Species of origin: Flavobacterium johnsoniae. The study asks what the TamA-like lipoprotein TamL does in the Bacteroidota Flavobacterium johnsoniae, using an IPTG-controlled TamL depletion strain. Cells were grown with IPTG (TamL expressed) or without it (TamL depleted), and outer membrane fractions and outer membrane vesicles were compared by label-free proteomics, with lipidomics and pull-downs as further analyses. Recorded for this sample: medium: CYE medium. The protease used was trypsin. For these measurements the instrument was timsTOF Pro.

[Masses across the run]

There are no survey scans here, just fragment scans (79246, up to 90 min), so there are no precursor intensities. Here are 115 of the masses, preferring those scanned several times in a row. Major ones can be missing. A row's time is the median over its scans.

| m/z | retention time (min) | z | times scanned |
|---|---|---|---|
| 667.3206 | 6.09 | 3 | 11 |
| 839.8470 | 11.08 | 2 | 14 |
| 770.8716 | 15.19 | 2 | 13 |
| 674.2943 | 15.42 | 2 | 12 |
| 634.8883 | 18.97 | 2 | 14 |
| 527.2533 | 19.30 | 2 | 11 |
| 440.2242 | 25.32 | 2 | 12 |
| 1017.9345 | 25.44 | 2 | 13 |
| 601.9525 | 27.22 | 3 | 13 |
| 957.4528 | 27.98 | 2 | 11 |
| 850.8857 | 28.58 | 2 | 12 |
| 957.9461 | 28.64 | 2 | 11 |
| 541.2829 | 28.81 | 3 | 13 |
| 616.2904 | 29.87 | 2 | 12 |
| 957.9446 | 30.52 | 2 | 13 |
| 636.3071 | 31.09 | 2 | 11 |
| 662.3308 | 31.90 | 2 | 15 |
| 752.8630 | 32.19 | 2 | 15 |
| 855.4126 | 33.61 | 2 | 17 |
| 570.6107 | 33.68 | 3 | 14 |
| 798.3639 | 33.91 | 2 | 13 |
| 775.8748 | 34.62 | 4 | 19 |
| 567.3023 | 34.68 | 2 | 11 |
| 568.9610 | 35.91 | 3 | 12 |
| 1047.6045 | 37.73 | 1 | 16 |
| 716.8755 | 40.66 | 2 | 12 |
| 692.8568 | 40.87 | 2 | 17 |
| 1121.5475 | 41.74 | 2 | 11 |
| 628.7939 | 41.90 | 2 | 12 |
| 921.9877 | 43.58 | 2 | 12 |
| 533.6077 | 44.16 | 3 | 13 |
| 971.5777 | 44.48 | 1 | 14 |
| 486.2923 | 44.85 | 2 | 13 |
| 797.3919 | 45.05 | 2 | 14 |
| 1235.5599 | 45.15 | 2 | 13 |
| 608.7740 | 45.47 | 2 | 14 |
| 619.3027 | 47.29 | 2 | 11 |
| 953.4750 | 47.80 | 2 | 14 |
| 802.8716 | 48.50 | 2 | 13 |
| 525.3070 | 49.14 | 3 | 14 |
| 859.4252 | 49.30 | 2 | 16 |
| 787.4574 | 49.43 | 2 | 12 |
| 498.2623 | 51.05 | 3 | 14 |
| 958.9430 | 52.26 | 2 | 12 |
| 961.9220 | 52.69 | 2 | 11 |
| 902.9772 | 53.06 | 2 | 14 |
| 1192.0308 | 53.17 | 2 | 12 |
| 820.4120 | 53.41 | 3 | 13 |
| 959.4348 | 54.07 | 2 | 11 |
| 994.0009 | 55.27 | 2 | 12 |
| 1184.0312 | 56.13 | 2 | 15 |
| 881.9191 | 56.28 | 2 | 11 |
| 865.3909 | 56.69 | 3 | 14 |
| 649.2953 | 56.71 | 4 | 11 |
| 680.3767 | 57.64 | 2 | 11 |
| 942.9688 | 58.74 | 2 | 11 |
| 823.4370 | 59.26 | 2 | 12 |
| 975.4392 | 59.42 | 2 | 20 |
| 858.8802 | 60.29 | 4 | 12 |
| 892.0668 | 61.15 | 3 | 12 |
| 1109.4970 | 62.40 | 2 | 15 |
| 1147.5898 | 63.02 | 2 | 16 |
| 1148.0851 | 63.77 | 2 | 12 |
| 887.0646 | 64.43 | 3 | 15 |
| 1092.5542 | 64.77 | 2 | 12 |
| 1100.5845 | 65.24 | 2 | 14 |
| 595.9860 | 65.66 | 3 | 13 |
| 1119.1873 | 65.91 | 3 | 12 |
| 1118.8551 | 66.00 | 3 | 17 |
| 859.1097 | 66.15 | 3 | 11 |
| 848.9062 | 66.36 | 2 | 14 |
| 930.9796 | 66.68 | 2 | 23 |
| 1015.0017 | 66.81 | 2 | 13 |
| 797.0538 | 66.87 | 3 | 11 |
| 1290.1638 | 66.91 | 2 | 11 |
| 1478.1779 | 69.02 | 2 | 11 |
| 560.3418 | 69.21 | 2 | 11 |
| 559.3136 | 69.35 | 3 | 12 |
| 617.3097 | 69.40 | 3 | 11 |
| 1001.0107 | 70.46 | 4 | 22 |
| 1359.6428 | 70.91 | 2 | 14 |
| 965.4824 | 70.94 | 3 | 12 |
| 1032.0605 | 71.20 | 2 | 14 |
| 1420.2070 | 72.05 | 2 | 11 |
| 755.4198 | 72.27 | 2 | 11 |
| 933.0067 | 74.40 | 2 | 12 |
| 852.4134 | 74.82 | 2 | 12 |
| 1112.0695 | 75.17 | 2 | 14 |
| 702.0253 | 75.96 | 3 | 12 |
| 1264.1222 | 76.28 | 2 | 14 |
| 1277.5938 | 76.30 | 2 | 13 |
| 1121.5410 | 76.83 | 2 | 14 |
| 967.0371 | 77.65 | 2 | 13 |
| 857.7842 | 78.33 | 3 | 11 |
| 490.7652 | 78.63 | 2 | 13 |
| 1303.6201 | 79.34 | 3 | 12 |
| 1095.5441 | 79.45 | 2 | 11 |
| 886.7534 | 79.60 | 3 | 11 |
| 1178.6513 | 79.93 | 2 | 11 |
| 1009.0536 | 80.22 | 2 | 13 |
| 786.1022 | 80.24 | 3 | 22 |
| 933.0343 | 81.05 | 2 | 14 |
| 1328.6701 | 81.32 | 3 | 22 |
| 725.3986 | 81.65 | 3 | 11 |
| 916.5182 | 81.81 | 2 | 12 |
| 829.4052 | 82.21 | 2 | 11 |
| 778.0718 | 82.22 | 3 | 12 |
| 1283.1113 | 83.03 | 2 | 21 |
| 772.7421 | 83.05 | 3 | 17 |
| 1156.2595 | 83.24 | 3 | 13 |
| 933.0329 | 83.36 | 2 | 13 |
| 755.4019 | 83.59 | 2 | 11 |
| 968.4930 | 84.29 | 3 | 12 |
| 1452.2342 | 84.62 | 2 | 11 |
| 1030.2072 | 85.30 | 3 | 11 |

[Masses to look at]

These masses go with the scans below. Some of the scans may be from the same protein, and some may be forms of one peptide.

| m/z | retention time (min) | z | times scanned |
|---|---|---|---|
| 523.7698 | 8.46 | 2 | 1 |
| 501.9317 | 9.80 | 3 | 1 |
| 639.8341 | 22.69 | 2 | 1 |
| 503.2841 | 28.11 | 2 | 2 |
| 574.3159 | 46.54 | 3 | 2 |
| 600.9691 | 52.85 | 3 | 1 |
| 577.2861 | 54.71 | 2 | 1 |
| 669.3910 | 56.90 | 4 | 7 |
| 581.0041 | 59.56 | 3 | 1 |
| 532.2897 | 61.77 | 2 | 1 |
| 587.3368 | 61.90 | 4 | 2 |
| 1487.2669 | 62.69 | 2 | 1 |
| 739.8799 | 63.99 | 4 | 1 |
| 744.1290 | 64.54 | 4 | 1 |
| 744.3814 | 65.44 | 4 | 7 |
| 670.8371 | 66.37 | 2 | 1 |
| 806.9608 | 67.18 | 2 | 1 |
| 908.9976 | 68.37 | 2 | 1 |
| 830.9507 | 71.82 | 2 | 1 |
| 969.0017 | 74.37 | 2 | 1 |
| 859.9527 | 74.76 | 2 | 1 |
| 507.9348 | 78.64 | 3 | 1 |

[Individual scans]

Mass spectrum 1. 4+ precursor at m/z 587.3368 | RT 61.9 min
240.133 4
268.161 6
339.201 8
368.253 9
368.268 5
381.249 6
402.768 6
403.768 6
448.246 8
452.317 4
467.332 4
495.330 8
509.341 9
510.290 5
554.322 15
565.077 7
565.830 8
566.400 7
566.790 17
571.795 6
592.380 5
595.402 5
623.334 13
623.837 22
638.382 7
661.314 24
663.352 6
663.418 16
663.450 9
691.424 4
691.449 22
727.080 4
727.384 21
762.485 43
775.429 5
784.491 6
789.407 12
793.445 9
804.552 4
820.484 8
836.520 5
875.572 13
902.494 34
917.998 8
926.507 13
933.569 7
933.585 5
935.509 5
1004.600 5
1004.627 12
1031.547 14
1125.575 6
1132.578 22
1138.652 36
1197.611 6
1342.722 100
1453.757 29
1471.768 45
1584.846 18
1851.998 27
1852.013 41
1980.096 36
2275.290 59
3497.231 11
Possible sequences:
1. APVVKPAVIEPITEIKEENAAK: 99%
Source protein: Uncharacterized protein (SAMN05444388_102164, A0A1M5ILU5)
Fragment annotation: 661.314: y6, 789.407: y7, 902.494: y8, 1031.547: y9, 1132.578: y10, 566.790: y10^2, 623.334: y11^2, 1342.722: y12, 448.246: y12^3, 1471.768: y13, 1584.846: y14, 1852.013: y17, 926.507: y17^2, 1980.096: y18, 2275.290: y21, 268.161: b3, 495.330: b5, 592.380: b6, 663.418: b7, 762.485: b8, 875.572: b9, 1004.627: b10, 663.352: y12-NH3^2, 1453.757: y13-H2O, 727.384: y13-H2O^2, 917.998: y17-NH3^2, 467.332: a5, 381.249: PAVI internal, 510.290: PAVIE internal, 554.322: PITEI internal

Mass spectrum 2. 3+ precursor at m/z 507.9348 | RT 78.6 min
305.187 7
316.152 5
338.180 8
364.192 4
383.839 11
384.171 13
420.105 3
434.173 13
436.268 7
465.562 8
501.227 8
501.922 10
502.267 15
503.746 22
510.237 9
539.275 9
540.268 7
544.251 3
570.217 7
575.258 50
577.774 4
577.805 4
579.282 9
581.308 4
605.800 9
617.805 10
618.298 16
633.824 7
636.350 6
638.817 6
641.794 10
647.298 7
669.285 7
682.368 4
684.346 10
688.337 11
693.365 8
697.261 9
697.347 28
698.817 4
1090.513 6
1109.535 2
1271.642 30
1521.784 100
Possible sequences: no peptide assigned

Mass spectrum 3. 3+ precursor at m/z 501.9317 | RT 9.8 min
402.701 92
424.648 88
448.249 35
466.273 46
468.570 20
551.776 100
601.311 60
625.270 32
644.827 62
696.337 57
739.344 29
Possible sequences:
1. SKSVALDSC[+57.0215]PQRR: 90%
Source protein: Small ribosomal subunit protein uS12 (rpsL, A5FMY5)
Fragment annotation: 551.776: y9^2, 601.311: y10^2, 644.827: y11^2

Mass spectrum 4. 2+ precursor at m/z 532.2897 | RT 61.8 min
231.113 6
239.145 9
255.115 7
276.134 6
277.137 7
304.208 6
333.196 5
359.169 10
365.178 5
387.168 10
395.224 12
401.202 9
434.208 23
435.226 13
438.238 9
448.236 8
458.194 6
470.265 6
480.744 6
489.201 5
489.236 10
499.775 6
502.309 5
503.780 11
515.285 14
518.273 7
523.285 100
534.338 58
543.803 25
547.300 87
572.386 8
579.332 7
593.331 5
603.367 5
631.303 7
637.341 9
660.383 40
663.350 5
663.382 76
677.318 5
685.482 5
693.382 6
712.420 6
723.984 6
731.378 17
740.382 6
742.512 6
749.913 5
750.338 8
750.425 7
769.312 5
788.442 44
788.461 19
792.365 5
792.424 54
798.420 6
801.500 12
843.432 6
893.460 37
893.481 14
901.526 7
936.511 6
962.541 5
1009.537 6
Possible sequences:
1. GLTEEFVLR: 98%
Source protein: chorismate mutase (Fjoh_0514, A5FML3)
Fragment annotation: 534.338: y4, 663.382: y5, 792.424: y6, 893.481: y7, 503.780: y8^2, 401.202: b4, 677.318: b6, 438.238: y7-H2O^2, 523.285: precursor-H2O^2

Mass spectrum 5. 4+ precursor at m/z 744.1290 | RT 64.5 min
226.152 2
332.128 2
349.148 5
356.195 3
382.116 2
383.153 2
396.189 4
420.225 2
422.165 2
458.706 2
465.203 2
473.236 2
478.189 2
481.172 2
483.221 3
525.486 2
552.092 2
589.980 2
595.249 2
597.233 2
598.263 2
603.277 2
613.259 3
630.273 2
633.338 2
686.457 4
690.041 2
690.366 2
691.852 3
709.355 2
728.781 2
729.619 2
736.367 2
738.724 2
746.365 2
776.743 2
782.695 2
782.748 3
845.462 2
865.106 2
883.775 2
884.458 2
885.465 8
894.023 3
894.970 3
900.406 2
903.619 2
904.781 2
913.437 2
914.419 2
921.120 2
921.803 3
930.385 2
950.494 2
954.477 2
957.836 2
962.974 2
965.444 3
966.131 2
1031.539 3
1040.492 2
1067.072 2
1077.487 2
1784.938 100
Possible sequences:
1. LTNGNEVNAYIPGEGHNLQEHSIVLVR: 60%
2. something unlisted: 40%
Source protein: Small ribosomal subunit protein uS12 (rpsL, A5FMY5), if the peptide is right
Fragment annotation: 686.457: y6, 1784.938: y16, 633.338: y17^3, 913.437: b9, 884.458: y16-NH3^2, 483.221: b5-NH3, 349.148: NAY internal, 356.195: NLQ internal

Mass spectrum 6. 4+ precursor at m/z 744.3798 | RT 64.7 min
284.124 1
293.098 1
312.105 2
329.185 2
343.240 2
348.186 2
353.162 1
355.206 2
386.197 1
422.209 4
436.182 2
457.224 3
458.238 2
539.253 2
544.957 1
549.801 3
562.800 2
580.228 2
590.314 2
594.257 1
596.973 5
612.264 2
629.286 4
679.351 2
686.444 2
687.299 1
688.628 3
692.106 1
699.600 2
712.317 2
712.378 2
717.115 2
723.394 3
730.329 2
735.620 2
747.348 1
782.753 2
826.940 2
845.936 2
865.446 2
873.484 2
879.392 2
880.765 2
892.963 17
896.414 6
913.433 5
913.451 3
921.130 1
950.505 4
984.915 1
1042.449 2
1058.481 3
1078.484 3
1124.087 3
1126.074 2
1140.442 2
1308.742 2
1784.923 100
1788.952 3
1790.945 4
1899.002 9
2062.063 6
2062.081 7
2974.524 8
Possible sequences:
1. LTNGNEVNAYIPGEGHN[+0.9840]LQEHSIVLVR: 25%
2. LTNGNEVNAYIPGEGHNLQ[+0.9840]EHSIVLVR: 15%
3. something unlisted: 60%
Source protein: Small ribosomal subunit protein uS12 (rpsL, A5FMY5), if the peptide is right
Fragment annotation for the leading candidate: 686.444: y6, 1308.742: y11, 723.394: y12^2, 1899.002: y17, 2062.063: y18, 1124.087: y20^2, 782.753: y21^3, 329.185: b3, 386.197: b4, 629.286: b6, 913.433: b9, 612.264: b6-NH3, 896.414: b9-NH3, 1058.481: b10-H2O

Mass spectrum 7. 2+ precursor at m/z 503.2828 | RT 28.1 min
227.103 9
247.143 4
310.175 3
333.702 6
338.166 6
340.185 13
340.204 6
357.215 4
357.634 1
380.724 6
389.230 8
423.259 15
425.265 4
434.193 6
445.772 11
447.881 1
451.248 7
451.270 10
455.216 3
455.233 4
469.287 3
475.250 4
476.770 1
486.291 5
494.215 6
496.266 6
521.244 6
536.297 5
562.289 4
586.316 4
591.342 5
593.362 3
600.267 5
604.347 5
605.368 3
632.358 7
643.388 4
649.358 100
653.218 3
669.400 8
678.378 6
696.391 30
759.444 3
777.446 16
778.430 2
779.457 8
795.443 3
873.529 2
Possible sequences:
1. DLKPEIYK: 99%
Source protein: Heptosyltransferase-2 (SAMN05444388_105265, A0A1M5P7M6)
Fragment annotation: 310.175: y2, 423.259: y3, 649.358: y5, 777.446: y6, 389.230: y6^2, 445.772: y7^2, 357.215: b3, 696.391: b6, 759.444: y6-H2O, 340.185: b3-NH3, 678.378: b6-H2O, 227.103: PE internal

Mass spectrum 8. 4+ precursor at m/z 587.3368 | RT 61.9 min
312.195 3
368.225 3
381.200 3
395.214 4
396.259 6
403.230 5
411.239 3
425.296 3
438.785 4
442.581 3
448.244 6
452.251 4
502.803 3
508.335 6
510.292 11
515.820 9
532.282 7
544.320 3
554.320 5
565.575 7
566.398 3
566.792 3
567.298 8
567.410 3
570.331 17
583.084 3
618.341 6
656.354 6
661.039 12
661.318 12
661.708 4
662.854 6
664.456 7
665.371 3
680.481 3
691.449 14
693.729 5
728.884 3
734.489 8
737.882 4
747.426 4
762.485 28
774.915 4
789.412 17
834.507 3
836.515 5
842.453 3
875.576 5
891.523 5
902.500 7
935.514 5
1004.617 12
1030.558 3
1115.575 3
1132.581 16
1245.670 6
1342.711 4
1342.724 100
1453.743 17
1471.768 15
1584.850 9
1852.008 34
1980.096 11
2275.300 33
The same precursor as scan 1 and at about the same time. Recurring here: that scan's y10^2, y12, y12^3, y13, y14, y17, y18 and y21.
Possible sequences:
1. APVVKPAVIEPITEIKEENAAK: 99%
Source protein: Uncharacterized protein (SAMN05444388_102164, A0A1M5ILU5)
Fragment annotation: 403.230: y4, 532.282: y5, 661.318: y6, 789.412: y7, 395.214: y7^2, 902.500: y8, 1132.581: y10, 566.792: y10^2, 1245.670: y11, 1342.724: y12, 448.244: y12^3, 1471.768: y13, 1584.850: y14, 842.453: y15^2, 1852.008: y17, 1980.096: y18, 693.729: y19^3, 2275.300: y21, 762.485: b8, 875.576: b9, 1004.617: b10, 502.803: b10^2, 1115.575: y10-NH3, 662.854: y12-H2O^2, 1453.743: y13-H2O, 834.507: b16-H2O^2, 734.489: a8, 583.084: precursor-NH3^4, 312.195: PIT internal, 396.259: VKPA internal, 510.292: PAVIE internal, 554.320: PITEI internal

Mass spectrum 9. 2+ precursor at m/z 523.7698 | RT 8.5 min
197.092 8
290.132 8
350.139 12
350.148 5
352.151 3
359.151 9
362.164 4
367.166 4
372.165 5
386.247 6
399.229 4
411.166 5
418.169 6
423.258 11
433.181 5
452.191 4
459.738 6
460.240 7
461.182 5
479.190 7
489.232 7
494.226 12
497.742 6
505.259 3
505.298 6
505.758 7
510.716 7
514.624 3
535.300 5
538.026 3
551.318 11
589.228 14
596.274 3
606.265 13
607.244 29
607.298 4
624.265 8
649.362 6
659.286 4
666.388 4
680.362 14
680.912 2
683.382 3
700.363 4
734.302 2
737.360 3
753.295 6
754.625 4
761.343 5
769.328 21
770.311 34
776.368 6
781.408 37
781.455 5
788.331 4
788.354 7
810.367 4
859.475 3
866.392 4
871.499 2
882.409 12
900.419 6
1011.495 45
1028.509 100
Possible sequences:
1. QHTEQYIK: 99%
Source protein: Heptosyltransferase-2 (SAMN05444388_105265, A0A1M5P7M6)
Fragment annotation: 423.258: y3, 551.318: y4, 680.362: y5, 781.408: y6, 459.738: y7^2, 367.166: b3, 624.265: b5, 900.419: b7, 350.148: b3-NH3, 479.190: b4-NH3, 606.265: b5-H2O, 607.244: b5-NH3, 769.328: b6-H2O, 770.311: b6-NH3, 882.409: b7-H2O, 596.274: a5, 460.240: y7^2 iso1

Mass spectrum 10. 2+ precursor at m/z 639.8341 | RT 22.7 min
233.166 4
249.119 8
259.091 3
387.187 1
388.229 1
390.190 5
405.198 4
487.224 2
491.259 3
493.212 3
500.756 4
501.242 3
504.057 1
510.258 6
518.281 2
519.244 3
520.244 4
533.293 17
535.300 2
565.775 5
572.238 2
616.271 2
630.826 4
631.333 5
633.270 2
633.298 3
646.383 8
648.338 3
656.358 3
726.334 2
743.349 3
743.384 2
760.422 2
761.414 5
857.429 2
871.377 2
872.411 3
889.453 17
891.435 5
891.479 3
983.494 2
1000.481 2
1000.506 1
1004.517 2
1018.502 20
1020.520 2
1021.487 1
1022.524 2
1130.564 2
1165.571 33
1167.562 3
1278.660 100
Possible sequences:
1. IFEENIKEEK: 99%
Source protein: Outer membrane efflux protein (Fjoh_1353, A5FK84)
Fragment annotation: 405.198: y3, 533.293: y4, 646.383: y5, 760.422: y6, 889.453: y7, 1018.502: y8, 1165.571: y9, 519.244: b4, 633.298: b5, 387.187: y3-H2O, 743.384: y6-NH3, 1000.506: y8-H2O, 500.756: y8-H2O^2, 501.242: b4-H2O, 616.271: b5-NH3, 857.429: b7-NH3, 233.166: a2, 630.826: precursor-H2O^2, 1278.660: precursor, 631.333: precursor-H2O^2 iso1

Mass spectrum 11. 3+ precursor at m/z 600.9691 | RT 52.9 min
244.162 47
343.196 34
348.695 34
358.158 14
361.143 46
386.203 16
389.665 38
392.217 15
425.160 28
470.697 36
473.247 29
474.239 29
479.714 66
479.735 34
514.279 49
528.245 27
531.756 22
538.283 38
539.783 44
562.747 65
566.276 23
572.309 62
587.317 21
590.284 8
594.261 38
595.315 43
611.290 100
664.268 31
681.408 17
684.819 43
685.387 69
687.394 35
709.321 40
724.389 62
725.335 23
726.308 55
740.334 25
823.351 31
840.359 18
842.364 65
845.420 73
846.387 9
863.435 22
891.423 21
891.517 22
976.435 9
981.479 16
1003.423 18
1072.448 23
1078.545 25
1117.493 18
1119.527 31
Possible sequences:
1. QRDYYNYIIEAQPK: 90%
Source protein: CoA-binding domain-containing protein (Fjoh_0363, A5FN25)
Fragment annotation: 244.162: y2, 572.309: y5, 685.387: y6, 343.196: y6^2, 538.283: y9^2, 726.308: b5, 840.359: b6, 1003.423: b7, 823.351: b6-NH3

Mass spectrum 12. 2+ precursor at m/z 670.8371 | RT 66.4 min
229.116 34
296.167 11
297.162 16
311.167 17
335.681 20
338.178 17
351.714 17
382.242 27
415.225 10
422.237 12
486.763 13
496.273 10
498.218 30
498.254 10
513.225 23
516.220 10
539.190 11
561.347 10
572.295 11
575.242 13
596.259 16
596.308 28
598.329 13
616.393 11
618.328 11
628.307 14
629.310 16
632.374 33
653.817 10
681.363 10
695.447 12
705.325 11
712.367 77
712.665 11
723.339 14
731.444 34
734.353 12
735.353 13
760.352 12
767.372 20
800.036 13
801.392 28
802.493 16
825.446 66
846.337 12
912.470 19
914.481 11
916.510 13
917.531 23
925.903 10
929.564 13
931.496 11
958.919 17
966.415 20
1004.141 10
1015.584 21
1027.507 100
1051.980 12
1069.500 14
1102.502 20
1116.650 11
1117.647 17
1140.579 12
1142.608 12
Possible sequences:
1. EAIDSLNESIHI: 99%
Source protein: Luciferase-like monooxygenase (SAMN05444388_1133, A0A1M5U4S3)
Fragment annotation: 382.242: y3, 598.329: y5, 712.367: y6, 825.446: y7, 912.470: y8, 1027.507: y9, 1140.579: y10, 516.220: b5, 629.310: b6, 498.218: b5-H2O, 338.178: SIH internal

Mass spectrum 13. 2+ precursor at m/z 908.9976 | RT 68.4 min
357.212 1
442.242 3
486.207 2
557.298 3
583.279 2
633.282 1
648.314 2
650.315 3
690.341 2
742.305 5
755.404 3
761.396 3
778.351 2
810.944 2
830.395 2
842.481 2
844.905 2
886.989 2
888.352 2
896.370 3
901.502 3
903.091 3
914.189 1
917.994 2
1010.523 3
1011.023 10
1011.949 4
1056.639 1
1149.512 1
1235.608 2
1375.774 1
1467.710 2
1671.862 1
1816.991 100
Possible sequences:
1. RIGDVLTSTIIC[+57.0215]NNLK: 90%
Source protein: Heptosyltransferase-2 (SAMN05444388_105265, A0A1M5P7M6)
Fragment annotation: 648.314: y5, 761.396: y6, 1375.774: y12, 442.242: b4, 842.481: b8, 357.212: y3-NH3, 1816.991: precursor

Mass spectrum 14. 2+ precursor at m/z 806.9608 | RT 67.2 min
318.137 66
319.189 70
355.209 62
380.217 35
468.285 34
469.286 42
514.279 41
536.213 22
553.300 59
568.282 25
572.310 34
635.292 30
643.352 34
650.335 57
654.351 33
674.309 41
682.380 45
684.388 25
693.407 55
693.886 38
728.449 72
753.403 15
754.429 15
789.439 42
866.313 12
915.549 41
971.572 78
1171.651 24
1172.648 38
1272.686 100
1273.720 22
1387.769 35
Possible sequences:
1. VQLTEAGSVFLIHAK: 99%
Source protein: LysR family transcriptional regulator, cyn operon transcriptional activator (SAMN05444388_101667, A0A1M5H272)
Fragment annotation: 355.209: y3, 728.449: y6, 971.572: y9, 1171.651: y11, 1272.686: y12, 684.388: y13-H2O^2, 553.300: b5-H2O

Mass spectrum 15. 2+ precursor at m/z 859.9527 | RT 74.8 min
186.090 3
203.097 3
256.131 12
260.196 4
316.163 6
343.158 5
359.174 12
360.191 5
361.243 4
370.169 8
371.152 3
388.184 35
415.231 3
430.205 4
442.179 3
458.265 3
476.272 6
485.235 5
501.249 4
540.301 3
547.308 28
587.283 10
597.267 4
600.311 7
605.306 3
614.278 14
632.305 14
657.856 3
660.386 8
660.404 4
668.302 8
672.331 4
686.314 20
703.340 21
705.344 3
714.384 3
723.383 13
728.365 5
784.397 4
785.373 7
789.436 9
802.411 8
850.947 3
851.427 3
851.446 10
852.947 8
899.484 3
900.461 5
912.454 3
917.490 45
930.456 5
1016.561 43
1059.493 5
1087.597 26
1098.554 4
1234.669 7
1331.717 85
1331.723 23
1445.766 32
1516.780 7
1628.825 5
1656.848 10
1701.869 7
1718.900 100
Possible sequences:
1. TTANPFAVQEIADTLK: 99%
Source protein: chorismate mutase (Fjoh_0514, A5FML3)
Fragment annotation: 260.196: y2, 361.243: y3, 476.272: y4, 547.308: y5, 660.386: y6, 789.436: y7, 917.490: y8, 1016.561: y9, 1087.597: y10, 1234.669: y11, 1331.723: y12, 1445.766: y13, 723.383: y13^2, 1516.780: y14, 388.184: b4, 485.235: b5, 632.305: b6, 703.340: b7, 802.411: b8, 930.456: b9, 1059.493: b10, 458.265: y4-H2O, 899.484: y8-H2O, 900.461: y8-NH3, 657.856: y12-NH3^2, 714.384: y13-H2O^2, 256.131: b3-H2O, 370.169: b4-H2O, 371.152: b4-NH3, 686.314: b7-NH3, 784.397: b8-H2O, 785.373: b8-NH3, 912.454: b9-H2O, 850.947: precursor-H2O^2, 851.446: precursor-NH3^2, 1718.900: precursor, 316.163: PFA internal, 359.174: NPF internal, 415.231: PFAV internal, 430.205: ANPF internal, 672.331: PFAVQE internal

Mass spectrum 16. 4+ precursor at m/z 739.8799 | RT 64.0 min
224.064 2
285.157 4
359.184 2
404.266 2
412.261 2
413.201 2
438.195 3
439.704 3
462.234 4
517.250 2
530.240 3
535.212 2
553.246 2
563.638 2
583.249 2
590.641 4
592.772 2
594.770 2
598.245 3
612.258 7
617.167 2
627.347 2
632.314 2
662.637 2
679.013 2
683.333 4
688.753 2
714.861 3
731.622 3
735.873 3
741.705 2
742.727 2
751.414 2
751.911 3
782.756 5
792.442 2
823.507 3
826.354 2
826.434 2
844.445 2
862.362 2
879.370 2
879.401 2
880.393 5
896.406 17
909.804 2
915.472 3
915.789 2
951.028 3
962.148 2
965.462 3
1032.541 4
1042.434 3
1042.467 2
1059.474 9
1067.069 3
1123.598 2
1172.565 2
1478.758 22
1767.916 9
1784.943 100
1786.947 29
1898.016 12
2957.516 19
Possible sequences:
1. LTN[-17.0265]GNEVNAYIPGEGHNLQEHSIVLVR: 20%
2. LTNGN[-17.0265]EVNAYIPGEGHNLQEHSIVLVR: 20%
3. something unlisted: 60%
Source protein: Small ribosomal subunit protein uS12 (rpsL, A5FMY5), if the peptide is right
Fragment annotation for the leading candidate: 823.507: y7, 412.261: y7^2, 751.414: y13^2, 844.445: y15^2, 1784.943: y16, 1898.016: y17, 1123.598: y20^2, 612.258: b6, 896.406: b9, 1059.474: b10, 1172.565: b11, 1767.916: y16-NH3, 879.370: b9-NH3, 1042.434: b10-NH3, 285.157: VNA internal, 462.234: NAYI internal, 751.911: y13^2 iso1

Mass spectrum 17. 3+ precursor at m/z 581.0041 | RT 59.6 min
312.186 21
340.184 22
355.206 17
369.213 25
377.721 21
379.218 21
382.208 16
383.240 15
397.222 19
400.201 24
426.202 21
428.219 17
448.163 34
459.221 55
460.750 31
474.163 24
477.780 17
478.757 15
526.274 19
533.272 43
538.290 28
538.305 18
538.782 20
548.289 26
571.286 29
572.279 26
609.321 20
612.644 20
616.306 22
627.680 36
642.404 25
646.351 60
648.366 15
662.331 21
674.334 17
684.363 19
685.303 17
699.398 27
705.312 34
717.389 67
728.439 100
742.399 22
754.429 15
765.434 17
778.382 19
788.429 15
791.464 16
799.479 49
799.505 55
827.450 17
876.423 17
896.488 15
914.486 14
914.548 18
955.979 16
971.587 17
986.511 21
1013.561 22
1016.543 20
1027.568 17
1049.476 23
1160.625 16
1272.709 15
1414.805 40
Possible sequences:
1. KVQLTEAGSVFLIHAK: 90%
Source protein: LysR family transcriptional regulator, cyn operon transcriptional activator (SAMN05444388_101667, A0A1M5H272)
Fragment annotation: 355.206: y3, 728.439: y6, 914.548: y8, 538.305: y15^3, 699.398: b6, 827.450: b8, 914.486: b9, 1013.561: b10, 1160.625: b11, 896.488: b9-H2O

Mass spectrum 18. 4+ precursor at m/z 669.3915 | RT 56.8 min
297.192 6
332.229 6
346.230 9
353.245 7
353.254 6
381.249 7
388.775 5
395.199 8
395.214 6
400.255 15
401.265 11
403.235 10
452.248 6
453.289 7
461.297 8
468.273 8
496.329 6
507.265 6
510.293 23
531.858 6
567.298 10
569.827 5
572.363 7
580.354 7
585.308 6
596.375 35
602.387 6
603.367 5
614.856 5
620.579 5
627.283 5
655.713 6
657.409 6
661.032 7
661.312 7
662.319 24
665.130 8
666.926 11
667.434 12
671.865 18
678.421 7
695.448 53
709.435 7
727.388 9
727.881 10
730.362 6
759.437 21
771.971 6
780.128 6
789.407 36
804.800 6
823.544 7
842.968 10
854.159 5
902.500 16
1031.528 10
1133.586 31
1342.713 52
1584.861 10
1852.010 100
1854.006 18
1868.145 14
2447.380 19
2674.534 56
Compared with scan 1, this peptide measures about 328.22 Da heavier. Recurring here: scan 1's y6, y7, y8, y9, y12, y14 and y17. Moved by the same mass: scan 1's b3 to 596.375 (b6 here), b5 to 823.544 (b8 here).
Possible sequences:
1. KVTAPVVKPAVIEPITEIKEENAAK: 99%
Source protein: Uncharacterized protein (SAMN05444388_102164, A0A1M5ILU5)
Fragment annotation: 403.235: y4, 661.312: y6, 789.407: y7, 395.214: y7^2, 902.500: y8, 1031.528: y9, 1342.713: y12, 671.865: y12^2, 1584.861: y14, 1852.010: y17, 2447.380: y23, 400.255: b4, 596.375: b6, 695.448: b7, 823.544: b8, 602.387: b12^2, 666.926: b13^2, 771.971: b15^2, 507.265: y9-H2O^2, 727.388: y13-H2O^2, 727.881: y13-NH3^2, 678.421: b7-NH3, 1868.145: b18-H2O, 665.130: precursor-NH3^4, 2674.534: precursor, 297.192: KPA internal, 381.249: PAVI internal, 510.293: PAVIE internal

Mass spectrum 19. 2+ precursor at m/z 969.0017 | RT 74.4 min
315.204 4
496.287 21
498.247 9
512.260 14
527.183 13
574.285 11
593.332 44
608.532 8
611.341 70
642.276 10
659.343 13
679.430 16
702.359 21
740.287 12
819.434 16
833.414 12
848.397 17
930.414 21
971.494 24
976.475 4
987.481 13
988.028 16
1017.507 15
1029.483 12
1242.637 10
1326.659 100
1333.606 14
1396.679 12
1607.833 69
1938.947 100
Possible sequences:
1. EVTPAIPEIYEVNSTFK: 90%
Source protein: Outer membrane efflux protein (Fjoh_1353, A5FK84)
Fragment annotation: 987.481: y8, 1326.659: y11, 1607.833: y14, 611.341: b6, 1242.637: b11, 593.332: b6-H2O

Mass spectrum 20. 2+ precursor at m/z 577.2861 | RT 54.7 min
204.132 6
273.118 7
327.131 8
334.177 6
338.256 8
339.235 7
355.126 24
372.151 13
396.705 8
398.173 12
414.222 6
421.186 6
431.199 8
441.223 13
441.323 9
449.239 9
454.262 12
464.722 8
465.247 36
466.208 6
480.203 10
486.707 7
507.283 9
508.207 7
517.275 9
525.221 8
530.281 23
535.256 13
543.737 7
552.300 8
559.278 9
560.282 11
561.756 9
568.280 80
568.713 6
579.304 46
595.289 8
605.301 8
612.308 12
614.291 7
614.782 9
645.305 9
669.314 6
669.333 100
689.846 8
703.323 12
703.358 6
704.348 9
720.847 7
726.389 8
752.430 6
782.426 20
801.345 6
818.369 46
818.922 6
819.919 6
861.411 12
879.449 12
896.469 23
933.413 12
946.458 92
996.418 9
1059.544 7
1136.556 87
Possible sequences:
1. QENLGFNFGK: 99%
Source protein: Outer membrane protein beta-barrel domain-containing protein (Fjoh_0417, A5FMW9)
Fragment annotation: 204.132: y2, 465.247: y4, 612.308: y5, 669.333: y6, 782.426: y7, 896.469: y8, 372.151: b3, 334.177: y3-NH3, 595.289: y5-NH3, 879.449: y8-NH3, 355.126: b3-NH3, 525.221: b5-NH3, 933.413: b8-NH3, 568.280: precursor-H2O^2, 466.208: GFNF internal

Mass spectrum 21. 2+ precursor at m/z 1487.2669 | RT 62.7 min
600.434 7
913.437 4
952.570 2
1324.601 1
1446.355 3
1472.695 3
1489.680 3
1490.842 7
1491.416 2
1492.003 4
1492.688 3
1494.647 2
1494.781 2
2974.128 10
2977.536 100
Possible sequences:
1. LTNGNEVNAYIPGEGHNLQEHSIVLVR: 60%
2. something unlisted: 40%
Source protein: Small ribosomal subunit protein uS12 (rpsL, A5FMY5), if the peptide is right
Fragment annotation: 952.570: y8, 913.437: b9, 1472.695: b14

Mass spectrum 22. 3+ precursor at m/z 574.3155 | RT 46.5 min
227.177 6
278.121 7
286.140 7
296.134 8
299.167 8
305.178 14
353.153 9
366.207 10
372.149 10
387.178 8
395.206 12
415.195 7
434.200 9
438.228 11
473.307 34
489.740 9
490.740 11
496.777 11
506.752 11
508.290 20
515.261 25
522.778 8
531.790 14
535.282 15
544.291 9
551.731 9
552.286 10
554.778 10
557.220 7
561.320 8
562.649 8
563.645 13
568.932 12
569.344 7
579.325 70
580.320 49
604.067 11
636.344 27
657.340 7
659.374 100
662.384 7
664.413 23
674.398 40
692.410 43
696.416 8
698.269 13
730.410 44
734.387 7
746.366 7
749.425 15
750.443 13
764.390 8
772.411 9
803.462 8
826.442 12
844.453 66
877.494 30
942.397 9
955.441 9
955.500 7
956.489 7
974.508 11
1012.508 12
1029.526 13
Possible sequences:
1. GHTVIAIGQNAGEVAGVK: 99%
Source protein: CoA-binding domain-containing protein (Fjoh_0363, A5FN25)
Fragment annotation: 473.307: y5, 659.374: y7, 730.410: y8, 844.453: y9, 1029.526: y11, 515.261: y11^2, 296.134: b3, 395.206: b4, 508.290: b5, 579.325: b6, 692.410: b7, 749.425: b8, 877.494: b9, 531.790: b11^2, 826.442: y9-H2O, 955.500: y10-NH3, 1012.508: y11-NH3, 506.752: y11-NH3^2, 278.121: b3-H2O, 561.320: b6-H2O, 674.398: b7-H2O, 366.207: b8-H2O^2, 974.508: b10-NH3, 522.778: b11-H2O^2, 664.413: a7, 286.140: GEV internal, 372.149: NAGE internal

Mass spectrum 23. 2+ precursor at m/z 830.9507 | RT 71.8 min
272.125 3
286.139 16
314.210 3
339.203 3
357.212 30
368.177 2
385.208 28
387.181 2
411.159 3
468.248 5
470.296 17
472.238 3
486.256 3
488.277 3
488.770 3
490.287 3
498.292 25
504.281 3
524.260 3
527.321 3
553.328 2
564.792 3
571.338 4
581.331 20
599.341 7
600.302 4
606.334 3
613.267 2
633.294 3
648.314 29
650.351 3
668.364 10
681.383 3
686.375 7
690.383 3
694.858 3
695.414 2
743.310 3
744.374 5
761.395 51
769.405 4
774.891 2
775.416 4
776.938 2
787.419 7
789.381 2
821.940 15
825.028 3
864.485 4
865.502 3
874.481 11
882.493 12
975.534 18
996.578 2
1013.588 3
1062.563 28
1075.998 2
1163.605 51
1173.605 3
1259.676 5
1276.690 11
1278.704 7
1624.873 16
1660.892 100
Relative to scan 13, the neutral mass is about 156.09 Da lighter. The peaks in common include that scan's y5 and y6. Moved by the same mass: scan 13's b8 to 686.375 (b7 here).
Possible sequences:
1. IGDVLTSTIIC[+57.0215]NNLK: 99%
Source protein: Heptosyltransferase-2 (SAMN05444388_105265, A0A1M5P7M6)
Fragment annotation: 488.277: y4, 648.314: y5, 761.395: y6, 874.481: y7, 975.534: y8, 1062.563: y9, 1163.605: y10, 1276.690: y11, 286.139: b3, 385.208: b4, 498.292: b5, 599.341: b6, 686.375: b7, 787.419: b8, 1013.588: b10, 1173.605: b11, 357.212: y3-NH3, 744.374: y6-NH3, 1259.676: y11-NH3, 581.331: b6-H2O, 668.364: b7-H2O, 769.405: b8-H2O, 882.493: b9-H2O, 470.296: a5, 821.940: precursor-H2O^2, 1660.892: precursor, 272.125: GDV internal, 314.210: VLT internal

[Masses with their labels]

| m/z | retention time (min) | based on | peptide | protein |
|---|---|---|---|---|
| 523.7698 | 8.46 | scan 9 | QHTEQYIK | Heptosyltransferase-2 (A0A1M5P7M6) |
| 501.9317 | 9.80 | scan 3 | SKSVALDSC[+57.0215]PQRR | rpsL |
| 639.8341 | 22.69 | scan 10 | IFEENIKEEK | Outer membrane efflux protein (A5FK84) |
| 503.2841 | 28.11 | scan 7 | DLKPEIYK | Heptosyltransferase-2 (A0A1M5P7M6) |
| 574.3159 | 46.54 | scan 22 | GHTVIAIGQNAGEVAGVK | CoA-binding domain-containing protein (A5FN25) |
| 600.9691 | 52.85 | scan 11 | QRDYYNYIIEAQPK | CoA-binding domain-containing protein (A5FN25) |
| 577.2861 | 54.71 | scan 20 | QENLGFNFGK | Outer membrane protein beta-barrel domain-containing protein (A5FMW9) |
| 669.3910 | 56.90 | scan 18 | KVTAPVVKPAVIEPITEIKEENAAK | Uncharacterized protein (A0A1M5ILU5) |
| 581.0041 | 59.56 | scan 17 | KVQLTEAGSVFLIHAK | LysR family transcriptional regulator, cyn operon transcriptional activator (A0A1M5H272) |
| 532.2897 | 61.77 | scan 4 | GLTEEFVLR | chorismate mutase (A5FML3) |
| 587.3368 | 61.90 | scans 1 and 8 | APVVKPAVIEPITEIKEENAAK | Uncharacterized protein (A0A1M5ILU5) |
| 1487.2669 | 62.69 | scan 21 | LTNGNEVNAYIPGEGHNLQEHSIVLVR (uncertain) | rpsL, if the peptide is right |
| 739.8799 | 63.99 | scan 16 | LTN[-17.0265]GNEVNAYIPGEGHNLQEHSIVLVR (only a guess) | rpsL, if the peptide is right |
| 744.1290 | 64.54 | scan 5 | LTNGNEVNAYIPGEGHNLQEHSIVLVR (uncertain) | rpsL, if the peptide is right |
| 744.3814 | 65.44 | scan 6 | LTNGNEVNAYIPGEGHN[+0.9840]LQEHSIVLVR (only a guess) | rpsL, if the peptide is right |
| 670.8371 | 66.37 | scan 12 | EAIDSLNESIHI | Luciferase-like monooxygenase (A0A1M5U4S3) |
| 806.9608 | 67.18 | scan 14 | VQLTEAGSVFLIHAK | LysR family transcriptional regulator, cyn operon transcriptional activator (A0A1M5H272) |
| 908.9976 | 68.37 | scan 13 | RIGDVLTSTIIC[+57.0215]NNLK | Heptosyltransferase-2 (A0A1M5P7M6) |
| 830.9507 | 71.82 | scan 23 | IGDVLTSTIIC[+57.0215]NNLK | Heptosyltransferase-2 (A0A1M5P7M6) |
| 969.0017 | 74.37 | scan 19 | EVTPAIPEIYEVNSTFK | Outer membrane efflux protein (A5FK84) |
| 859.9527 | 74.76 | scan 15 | TTANPFAVQEIADTLK | chorismate mutase (A5FML3) |
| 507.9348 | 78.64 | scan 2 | not assigned | - |

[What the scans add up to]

- Scans 1, 8 and 18: 2 peptides of Uncharacterized protein (SAMN05444388_102164, A0A1M5ILU5). These scans cover residues 90-114 of its 206 residues.
- Scans 4 and 15: 2 peptides of chorismate mutase (Fjoh_0514, A5FML3). These scans cover residues 112-127 and 333-341 of its 360 residues.
- Scans 7, 9, 13 and 23: 4 peptides of Heptosyltransferase-2 (SAMN05444388_105265, A0A1M5P7M6). These scans cover residues 10-25 and 311-326 of its 354 residues.
- Scans 10 and 19: 2 peptides of Outer membrane efflux protein (Fjoh_1353, A5FK84). These scans cover residues 103-119 and 173-182 of its 451 residues.
- Scans 11 and 22: 2 peptides of CoA-binding domain-containing protein (Fjoh_0363, A5FN25). These scans cover residues 31-48 and 71-84 of its 122 residues.
- Scans 14 and 17: 2 peptides of LysR family transcriptional regulator, cyn operon transcriptional activator (SAMN05444388_101667, A0A1M5H272). These scans cover residues 54-69 of its 293 residues.